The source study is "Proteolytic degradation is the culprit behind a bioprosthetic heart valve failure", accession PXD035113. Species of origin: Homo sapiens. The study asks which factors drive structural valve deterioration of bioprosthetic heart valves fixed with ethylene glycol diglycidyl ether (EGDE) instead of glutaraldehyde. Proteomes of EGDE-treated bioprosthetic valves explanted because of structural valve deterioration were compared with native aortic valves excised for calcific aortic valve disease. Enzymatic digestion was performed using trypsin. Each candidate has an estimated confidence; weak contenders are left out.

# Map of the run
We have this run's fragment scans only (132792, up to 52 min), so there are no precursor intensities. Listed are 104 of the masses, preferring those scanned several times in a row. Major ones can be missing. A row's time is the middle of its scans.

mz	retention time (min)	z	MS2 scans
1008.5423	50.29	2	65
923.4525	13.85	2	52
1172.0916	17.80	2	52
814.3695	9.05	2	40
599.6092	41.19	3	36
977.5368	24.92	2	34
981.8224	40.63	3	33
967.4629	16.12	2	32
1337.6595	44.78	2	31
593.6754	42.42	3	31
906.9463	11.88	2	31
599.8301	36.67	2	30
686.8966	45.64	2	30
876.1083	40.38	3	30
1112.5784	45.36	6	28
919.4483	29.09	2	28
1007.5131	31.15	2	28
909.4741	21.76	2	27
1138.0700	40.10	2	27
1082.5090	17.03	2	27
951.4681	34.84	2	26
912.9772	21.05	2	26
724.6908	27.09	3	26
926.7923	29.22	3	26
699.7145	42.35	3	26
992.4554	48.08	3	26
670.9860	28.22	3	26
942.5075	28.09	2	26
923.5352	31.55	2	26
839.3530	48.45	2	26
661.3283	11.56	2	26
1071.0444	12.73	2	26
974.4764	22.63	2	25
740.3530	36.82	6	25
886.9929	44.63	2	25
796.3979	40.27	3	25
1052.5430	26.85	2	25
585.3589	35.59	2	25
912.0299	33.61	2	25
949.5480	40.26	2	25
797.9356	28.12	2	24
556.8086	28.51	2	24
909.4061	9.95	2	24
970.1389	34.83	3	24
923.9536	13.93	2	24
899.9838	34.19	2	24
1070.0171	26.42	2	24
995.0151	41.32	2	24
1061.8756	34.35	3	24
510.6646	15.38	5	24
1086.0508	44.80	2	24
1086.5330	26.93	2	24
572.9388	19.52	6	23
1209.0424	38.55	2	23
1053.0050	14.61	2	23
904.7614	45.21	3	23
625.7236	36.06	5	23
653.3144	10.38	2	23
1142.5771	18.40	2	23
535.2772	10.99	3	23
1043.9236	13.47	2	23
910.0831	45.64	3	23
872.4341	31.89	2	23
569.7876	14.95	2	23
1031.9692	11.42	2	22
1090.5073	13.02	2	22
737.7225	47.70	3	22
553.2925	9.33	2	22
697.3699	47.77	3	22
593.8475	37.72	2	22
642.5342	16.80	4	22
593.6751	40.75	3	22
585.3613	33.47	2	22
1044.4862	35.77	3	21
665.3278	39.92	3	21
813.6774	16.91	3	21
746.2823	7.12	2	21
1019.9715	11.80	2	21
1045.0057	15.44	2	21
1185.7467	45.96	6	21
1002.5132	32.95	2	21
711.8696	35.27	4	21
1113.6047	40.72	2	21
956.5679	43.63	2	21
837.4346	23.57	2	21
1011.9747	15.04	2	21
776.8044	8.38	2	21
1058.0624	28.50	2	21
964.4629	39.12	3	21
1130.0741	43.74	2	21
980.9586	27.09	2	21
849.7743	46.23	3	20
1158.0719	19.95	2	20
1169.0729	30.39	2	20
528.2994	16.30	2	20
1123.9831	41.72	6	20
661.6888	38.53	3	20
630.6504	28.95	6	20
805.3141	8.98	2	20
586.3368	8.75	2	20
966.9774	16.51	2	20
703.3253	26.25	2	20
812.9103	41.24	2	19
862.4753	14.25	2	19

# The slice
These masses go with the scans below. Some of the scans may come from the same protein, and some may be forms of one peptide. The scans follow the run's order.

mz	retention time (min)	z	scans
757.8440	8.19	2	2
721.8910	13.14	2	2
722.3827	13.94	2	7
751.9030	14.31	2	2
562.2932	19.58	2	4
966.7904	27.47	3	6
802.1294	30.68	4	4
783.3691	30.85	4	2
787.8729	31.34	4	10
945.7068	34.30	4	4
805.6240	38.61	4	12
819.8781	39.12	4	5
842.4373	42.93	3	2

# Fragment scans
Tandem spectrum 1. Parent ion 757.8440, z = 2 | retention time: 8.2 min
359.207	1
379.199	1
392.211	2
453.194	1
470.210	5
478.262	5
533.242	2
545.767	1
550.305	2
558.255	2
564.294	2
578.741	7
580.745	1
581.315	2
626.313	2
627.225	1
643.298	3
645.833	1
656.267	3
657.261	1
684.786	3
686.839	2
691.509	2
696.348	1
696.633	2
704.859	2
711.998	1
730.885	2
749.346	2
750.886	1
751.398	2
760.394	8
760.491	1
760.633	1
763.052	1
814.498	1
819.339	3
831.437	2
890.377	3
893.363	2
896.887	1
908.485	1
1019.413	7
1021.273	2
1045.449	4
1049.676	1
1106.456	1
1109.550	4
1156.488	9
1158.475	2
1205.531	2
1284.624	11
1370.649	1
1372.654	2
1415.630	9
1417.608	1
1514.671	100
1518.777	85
Peak assignments: 470.210 y3 +C(cam)YK, 656.267 y5 +GE, 819.339 y6 +Y, 890.377 y7 +A, 1019.413 y8 +E, 1156.488 y9 +H, 578.741 y9++, 1415.630 y11 +MK, 359.207 b3 +VMK, 696.348 b6 +HEA, 1205.531 b10, 684.786 b11++ +Y, 478.262 b4-H2O
First choice: VMKHEAYGEC(cam)YK
Posterior probability: 99%

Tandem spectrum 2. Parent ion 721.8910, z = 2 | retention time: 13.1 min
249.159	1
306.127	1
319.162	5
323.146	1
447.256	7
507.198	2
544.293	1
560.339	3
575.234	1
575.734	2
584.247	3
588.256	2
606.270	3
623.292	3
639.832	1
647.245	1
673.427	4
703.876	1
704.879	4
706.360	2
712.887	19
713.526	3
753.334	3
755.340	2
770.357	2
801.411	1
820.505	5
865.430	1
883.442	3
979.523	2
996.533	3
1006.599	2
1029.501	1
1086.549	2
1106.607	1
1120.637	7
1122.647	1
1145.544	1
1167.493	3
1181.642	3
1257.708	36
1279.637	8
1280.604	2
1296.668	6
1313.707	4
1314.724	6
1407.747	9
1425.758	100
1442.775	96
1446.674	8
Peak assignments: 319.162 y3 +GDK, 447.256 y4 +K, 560.339 y5 +I, 673.427 y6 +L, 820.505 y7 +F, 1006.599 y9 +SV, 1120.637 y10 +N, 1257.708 y11 +H, 1314.724 y12 +G, 323.146 b3 +QGH, 623.292 b6 +NSV, 770.357 b7 +F, 883.442 b8 +L, 996.533 b9 +I, 1181.642 b11 +KG, 1296.668 b12 +D, 507.198 b5-NH3, 606.270 b6-NH3, 753.334 b7-NH3, 865.430 b8-H2O, 1106.607 b10-H2O, 1279.637 b12-NH3, 639.832 b12-H2O++, 712.887 p-H2O++, 1442.775 p
First choice: QGHNSVFLIKGDK
Posterior probability: 99%

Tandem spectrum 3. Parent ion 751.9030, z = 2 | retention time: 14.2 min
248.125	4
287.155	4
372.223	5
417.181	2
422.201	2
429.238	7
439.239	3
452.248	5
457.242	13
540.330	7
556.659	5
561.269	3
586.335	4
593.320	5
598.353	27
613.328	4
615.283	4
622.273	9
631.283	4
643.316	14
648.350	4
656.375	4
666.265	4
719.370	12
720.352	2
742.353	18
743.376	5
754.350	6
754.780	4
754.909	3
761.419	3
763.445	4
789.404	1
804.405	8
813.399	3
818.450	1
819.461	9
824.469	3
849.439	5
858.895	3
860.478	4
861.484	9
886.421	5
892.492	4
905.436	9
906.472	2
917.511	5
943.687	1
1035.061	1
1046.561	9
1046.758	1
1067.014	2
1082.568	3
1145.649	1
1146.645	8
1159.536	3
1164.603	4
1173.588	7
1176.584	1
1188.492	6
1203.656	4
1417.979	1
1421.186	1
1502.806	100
Peak assignments: 598.353 y5, 761.419 y6 +Y, 860.478 y7 +V, 1046.561 y8 +W, 1145.649 y9 +V, 457.242 b4, 643.316 b5 +W, 905.436 b7 +VY, 743.376 p-NH3++
First choice: (cam)-GDKVWVYPPEKK
Posterior probability: 30%
Other possibilities: GDK(cam)VWVYPPEKK (confidence 5%)
Same sequence; the site is what is uncertain.

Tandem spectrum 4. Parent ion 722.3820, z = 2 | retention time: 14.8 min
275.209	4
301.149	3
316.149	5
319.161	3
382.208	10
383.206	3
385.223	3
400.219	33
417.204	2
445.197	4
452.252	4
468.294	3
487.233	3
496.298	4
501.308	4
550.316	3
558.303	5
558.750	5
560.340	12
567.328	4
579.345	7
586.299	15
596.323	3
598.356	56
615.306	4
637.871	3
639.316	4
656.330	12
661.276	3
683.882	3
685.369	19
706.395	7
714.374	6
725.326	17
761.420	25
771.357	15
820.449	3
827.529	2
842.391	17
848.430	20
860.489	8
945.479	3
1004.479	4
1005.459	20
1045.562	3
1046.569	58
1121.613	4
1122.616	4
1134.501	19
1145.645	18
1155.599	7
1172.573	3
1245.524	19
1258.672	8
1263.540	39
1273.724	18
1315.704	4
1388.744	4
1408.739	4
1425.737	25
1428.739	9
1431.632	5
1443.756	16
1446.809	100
Peak assignments: 319.161 y3 +GDK, 560.340 y5 +IK, 1121.613 y10, 1258.672 y11 +H, 1315.704 y12 +G, 771.357 b7, 301.149 y3-H2O, 1443.756 p, 1122.616 y10 isotope
First choice: QGHN(deam)SVFLIKGDK
Posterior probability: 30%

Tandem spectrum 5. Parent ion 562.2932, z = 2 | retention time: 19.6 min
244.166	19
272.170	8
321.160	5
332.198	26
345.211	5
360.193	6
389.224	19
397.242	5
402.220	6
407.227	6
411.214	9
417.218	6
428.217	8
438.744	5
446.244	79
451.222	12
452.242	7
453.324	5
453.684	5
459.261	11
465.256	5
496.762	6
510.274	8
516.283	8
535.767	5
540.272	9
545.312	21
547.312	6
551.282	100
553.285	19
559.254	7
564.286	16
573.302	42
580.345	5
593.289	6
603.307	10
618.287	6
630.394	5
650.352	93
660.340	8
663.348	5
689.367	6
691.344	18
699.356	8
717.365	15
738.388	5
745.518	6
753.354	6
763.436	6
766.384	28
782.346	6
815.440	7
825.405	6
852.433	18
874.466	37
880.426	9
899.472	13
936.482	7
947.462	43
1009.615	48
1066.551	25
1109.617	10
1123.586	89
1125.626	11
Peak assignments: 244.166 y2 +PK, 407.227 y3 +Y, 551.282 y5 +SG, 650.352 y6 +V, 763.436 y7 +L, 1066.551 y10 +GYT(-h2o), 573.302 b6, 660.340 b7 +S, 717.365 b8 +G, 880.426 b9 +Y, 446.244 y4-H2O, 496.762 y9-NH3++, 699.356 b8-H2O, 545.312 a6, 689.367 a8, 553.285 p-H2O++, 1123.586 p, 360.193 internal YT(-h2o)L, 459.261 internal YT(-h2o)LV
First choice: GGYT(-h2o)LVSGYPK
Posterior probability: 85%

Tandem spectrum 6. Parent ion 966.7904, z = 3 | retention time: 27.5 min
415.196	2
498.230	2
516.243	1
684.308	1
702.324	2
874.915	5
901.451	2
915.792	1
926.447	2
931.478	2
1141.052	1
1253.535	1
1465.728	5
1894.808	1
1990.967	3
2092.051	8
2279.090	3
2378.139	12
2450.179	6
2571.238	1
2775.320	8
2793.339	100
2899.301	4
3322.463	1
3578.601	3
Peak assignments: no assignments
First choice: no confident match

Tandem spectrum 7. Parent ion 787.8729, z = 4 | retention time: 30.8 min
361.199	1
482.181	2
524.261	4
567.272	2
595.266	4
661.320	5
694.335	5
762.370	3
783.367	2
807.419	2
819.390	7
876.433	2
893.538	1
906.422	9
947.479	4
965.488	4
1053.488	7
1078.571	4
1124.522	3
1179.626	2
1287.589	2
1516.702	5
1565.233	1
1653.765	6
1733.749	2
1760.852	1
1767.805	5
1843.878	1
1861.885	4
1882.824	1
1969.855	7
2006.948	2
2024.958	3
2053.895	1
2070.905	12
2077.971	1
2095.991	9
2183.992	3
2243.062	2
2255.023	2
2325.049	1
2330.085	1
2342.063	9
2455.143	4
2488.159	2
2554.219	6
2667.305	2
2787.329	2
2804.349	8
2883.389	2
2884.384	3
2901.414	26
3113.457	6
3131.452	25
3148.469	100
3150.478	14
Peak assignments: 361.199 y2 +WR, 524.261 y3 +Y, 661.320 y4 +H, 762.370 y5 +T, 819.390 y6 +G, 906.422 y7 +S, 1053.488 y8 +F, 1124.522 y9 +A, 1287.589 y10 +Y, 1516.702 y13 +GAT, 1653.765 y14 +H, 1767.805 y15 +N, 1882.824 y16 +D, 1969.855 y17 +S, 2070.905 y18 +T, 2183.992 y19 +L, 2255.023 y20 +A, 2342.063 y21 +S, 2455.143 y22 +L, 2554.219 y23 +V, 2667.305 y24 +L, 2804.349 y25 +H, 2901.414 y26 +P, 482.181 b4, 595.266 b5 +L, 694.335 b6 +V, 807.419 b7 +L, 965.488 b9 +SA, 1078.571 b10 +L, 1179.626 b11 +T, 1760.852 b17, 1861.885 b18 +T, 2024.958 b19 +Y, 2095.991 b20 +A, 2243.062 b21 +F, 2330.085 b22 +S, 2488.159 b24 +GT, 2053.895 y18-NH3, 2325.049 y21-NH3, 2787.329 y25-NH3, 2883.389 y26-H2O, 2884.384 y26-NH3, 876.433 b8-H2O, 947.479 b9-H2O, 1843.878 b18-H2O, 2006.948 b19-H2O, 2077.971 b20-H2O, 567.272 a5, 783.367 p-H2O++++, 3148.469 p
First choice: C(cam)SPHLVLSALTSDNHGATYAFSGTHYWR
Posterior probability: 99%

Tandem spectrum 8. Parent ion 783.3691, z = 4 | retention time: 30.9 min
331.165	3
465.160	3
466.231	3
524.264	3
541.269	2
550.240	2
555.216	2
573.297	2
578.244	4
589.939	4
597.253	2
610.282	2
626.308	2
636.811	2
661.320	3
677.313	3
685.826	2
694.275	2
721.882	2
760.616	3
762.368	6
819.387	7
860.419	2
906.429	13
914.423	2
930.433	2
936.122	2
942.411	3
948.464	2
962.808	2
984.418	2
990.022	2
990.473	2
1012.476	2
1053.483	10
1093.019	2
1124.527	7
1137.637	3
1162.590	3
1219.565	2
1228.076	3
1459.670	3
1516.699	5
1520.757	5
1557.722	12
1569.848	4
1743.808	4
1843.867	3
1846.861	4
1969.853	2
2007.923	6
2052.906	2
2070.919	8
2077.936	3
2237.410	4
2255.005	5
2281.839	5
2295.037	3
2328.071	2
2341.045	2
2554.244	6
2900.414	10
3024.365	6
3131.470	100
Peak assignments: 524.264 y3 +YWR, 661.320 y4 +H, 331.165 y4++, 762.368 y5 +T, 819.387 y6 +G, 906.429 y7 +S, 1053.483 y8 +F, 1124.527 y9 +A, 1459.670 y12 +ATY, 1516.699 y13 +G, 589.939 y15+++ +NH, 1969.853 y17 +SD, 2052.906 y18 +T(-h2o), 1843.867 b18, 2077.936 b20 +YA, 685.826 y11-H2O++, 2295.037 b22-NH3
First choice: C(cam)SPHLVLSALT(-h2o)SDNHGATYAFSGTHYWR
Posterior probability: 35%
Other possibilities: C(cam)SPHLVLSALTSD(-h2o)NHGATYAFSGTHYWR (confidence 20%); C(cam)SPHLVLSALTS(-h2o)DNHGATYAFSGTHYWR (confidence 20%); C(cam)SPHLVLS(-h2o)ALTSDNHGATYAFSGTHYWR (confidence 5%)
Same sequence; the site is what is uncertain.

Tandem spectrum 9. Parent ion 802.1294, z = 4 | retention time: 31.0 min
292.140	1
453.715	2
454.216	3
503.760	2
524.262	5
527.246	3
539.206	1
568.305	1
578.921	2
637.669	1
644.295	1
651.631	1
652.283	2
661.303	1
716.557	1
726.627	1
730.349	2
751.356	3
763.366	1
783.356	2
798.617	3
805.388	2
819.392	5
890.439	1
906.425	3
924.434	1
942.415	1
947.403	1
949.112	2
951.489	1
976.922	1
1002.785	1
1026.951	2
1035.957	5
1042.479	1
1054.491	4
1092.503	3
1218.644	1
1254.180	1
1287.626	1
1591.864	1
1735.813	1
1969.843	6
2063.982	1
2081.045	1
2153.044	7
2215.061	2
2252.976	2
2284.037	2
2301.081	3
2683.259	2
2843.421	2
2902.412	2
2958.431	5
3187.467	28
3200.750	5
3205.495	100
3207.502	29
Peak assignments: 524.262 y3 +YWR, 819.392 y6 +GTH, 906.425 y7 +S, 453.715 y7++, 527.246 y8++ +F, 644.295 y10++ +YA, 730.349 y12++ +AT, 1969.843 y17, 1035.957 y18++ +T, 1092.503 y19++ +L, 2958.431 y26, 539.206 b4, 652.283 b5 +L, 751.356 b6 +V, 951.489 b8 +LS, 568.305 b10++ +AL, 2153.044 b20, 949.112 b26+++, 976.922 y17-NH3++, 1026.951 y18-H2O++, 2843.421 y25-H2O, 1218.644 b11-H2O, 2063.982 b19-H2O, 3205.495 p
First choice: C(cam)SPH(cam)LVLSALTSDNHGATYAFSGTHYWR
Posterior probability: 40%
Other possibilities: (cam)-C(cam)SPHLVLSALTSDNHGATYAFSGTHYWR (confidence 35%)
Same sequence; the site is what is uncertain.

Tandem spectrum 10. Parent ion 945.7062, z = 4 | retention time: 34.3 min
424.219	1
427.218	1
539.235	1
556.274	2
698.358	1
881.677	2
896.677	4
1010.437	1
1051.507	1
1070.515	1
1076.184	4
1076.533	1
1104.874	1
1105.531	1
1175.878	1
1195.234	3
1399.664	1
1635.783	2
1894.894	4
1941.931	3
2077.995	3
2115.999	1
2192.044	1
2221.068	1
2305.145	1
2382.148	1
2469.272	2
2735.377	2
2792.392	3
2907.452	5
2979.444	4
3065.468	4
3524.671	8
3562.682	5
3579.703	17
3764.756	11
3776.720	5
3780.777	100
Peak assignments: 1941.931 y17, 2192.044 y19 +IH, 2305.145 y20 +L, 2735.377 y24, 2792.392 y25 +G, 3579.703 y33, 556.274 b6, 3562.682 b33
First choice: SLGPNSC(cam)SANGPGLYLIHGPNLYC(cam)YSDVEKLNAAK
Posterior probability: 60%

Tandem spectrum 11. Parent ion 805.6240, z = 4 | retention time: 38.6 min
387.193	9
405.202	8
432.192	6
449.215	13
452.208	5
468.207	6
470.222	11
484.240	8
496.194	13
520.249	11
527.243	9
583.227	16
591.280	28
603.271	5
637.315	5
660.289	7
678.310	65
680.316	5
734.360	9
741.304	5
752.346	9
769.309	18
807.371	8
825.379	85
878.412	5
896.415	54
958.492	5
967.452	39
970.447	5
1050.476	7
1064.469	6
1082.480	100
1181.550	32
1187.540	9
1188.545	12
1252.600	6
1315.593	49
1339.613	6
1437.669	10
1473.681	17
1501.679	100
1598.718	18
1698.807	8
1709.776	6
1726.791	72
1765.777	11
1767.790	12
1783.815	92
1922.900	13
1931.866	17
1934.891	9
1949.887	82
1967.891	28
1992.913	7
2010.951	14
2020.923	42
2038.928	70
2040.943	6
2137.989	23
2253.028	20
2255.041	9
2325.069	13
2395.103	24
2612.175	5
Peak assignments: 405.202 y3 +EEK, 591.280 y4 +W, 678.310 y5 +S, 825.379 y6 +F, 896.415 y7 +A, 967.452 y8 +A, 1082.480 y9 +D, 1181.550 y10 +V, 1339.613 y12 +SA, 496.194 b4, 583.227 b5 +S, 769.309 b6 +W, 1050.476 b9 +PIA, 1187.540 b10 +H, 1315.593 b11 +Q, 1501.679 b12 +W, 1598.718 b13 +P, 1726.791 b14 +Q, 1783.815 b15 +G, 1967.891 b17 +PS, 2038.928 b18 +A, 680.316 b18+++, 2137.989 b19 +V, 2253.028 b20 +D, 2395.103 b22 +AA, 807.371 y6-H2O, 878.412 y7-H2O, 1064.469 y9-H2O, 1709.776 b14-NH3, 1949.887 b17-H2O, 2020.923 b18-H2O, 2612.175 b24-NH3, 1473.681 a12, 452.208 internal HQW, 470.222 internal PSAVD, 1188.545 b10 isotope
First choice: DGWHSWPIAHQWPQGPSAVDAAFSWEEK
Posterior probability: 99%

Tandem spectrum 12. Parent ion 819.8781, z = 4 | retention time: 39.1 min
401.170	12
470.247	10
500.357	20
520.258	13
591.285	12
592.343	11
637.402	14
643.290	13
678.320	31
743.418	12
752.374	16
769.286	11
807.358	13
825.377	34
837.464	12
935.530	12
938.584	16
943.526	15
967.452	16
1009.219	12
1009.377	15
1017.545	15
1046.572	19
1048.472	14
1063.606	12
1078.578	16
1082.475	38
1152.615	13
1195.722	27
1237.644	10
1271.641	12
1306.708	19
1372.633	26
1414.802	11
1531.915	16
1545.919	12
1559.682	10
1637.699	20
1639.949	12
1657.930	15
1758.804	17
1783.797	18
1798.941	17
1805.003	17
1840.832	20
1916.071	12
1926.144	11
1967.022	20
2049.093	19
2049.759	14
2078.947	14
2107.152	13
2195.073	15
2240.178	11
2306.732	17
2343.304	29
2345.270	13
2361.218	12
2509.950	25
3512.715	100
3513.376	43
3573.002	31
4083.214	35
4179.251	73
Peak assignments: 591.285 y4, 678.320 y5 +S, 825.377 y6 +F, 967.452 y8 +AA, 1082.475 y9 +D, 1372.633 b11, 1783.797 b14 +WPQ, 1840.832 b15 +G, 1048.472 b18++ +PSA, 807.358 y6-H2O, 2078.947 b18-NH3
First choice: DGWH(cam)SWPIAHQWPQGPSAVDAAFSWEEK
Posterior probability: 10%
Other possibilities: DGWHSWPIAH(cam)QWPQGPSAVDAAFSWEEK (confidence 10%); (cam)-DGWHSWPIAHQWPQGPSAVDAAFSWEEK (confidence 10%)
Same sequence; the site is what is uncertain.

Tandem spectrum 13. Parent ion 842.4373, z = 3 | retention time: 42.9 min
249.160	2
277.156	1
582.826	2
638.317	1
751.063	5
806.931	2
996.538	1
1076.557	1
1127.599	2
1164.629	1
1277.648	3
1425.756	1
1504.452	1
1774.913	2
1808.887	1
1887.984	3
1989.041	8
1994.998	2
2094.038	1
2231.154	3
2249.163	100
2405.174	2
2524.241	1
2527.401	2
Peak assignments: 1164.629 y10, 582.826 y10++, 1425.756 y12 +FN, 1774.913 y15 +YSV, 1887.984 y16 +L, 1989.041 y17 +T, 1076.557 y18++ +Y, 2249.163 y19 +P, 277.156 b2 +YI, 638.317 b5 +PYT, 2231.154 y19-H2O, 249.160 a2
First choice: YIPYTLYSVFNPSDHDLVLIR
Posterior probability: 90%

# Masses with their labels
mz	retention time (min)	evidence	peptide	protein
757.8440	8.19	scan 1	VMKHEAYGEC(cam)YK	COL6A2
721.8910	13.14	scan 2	QGHNSVFLIKGDK	HPX
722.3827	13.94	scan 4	QGHN(deam)SVFLIKGDK (only a guess)	HPX, if the peptide is right
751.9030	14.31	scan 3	(cam)-GDKVWVYPPEKK (only a guess)	HPX, if the peptide is right
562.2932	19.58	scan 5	GGYT(-h2o)LVSGYPK	HPX
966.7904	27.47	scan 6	unknown	-
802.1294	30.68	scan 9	C(cam)SPH(cam)LVLSALTSDNHGATYAFSGTHYWR (only a guess)	HPX, if the peptide is right
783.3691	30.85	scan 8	C(cam)SPHLVLSALT(-h2o)SDNHGATYAFSGTHYWR (site uncertain)	HPX
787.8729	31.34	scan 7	C(cam)SPHLVLSALTSDNHGATYAFSGTHYWR	HPX
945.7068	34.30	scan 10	SLGPNSC(cam)SANGPGLYLIHGPNLYC(cam)YSDVEKLNAAK (uncertain)	HPX, if the peptide is right
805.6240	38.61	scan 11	DGWHSWPIAHQWPQGPSAVDAAFSWEEK	HPX
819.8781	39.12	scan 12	DGWH(cam)SWPIAHQWPQGPSAVDAAFSWEEK (only a guess)	HPX, if the peptide is right
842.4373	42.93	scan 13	YIPYTLYSVFNPSDHDLVLIR	HGFAC

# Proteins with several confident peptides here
- Scans 2, 5, 7, 8 and 11: 4 peptides of Hemopexin (HPX, P02790). These scans cover residues 103-115, 257-284, 290-317 and 333-343 of its 462 residues. Scans 3, 4, 9, 10 and 12 may belong here too.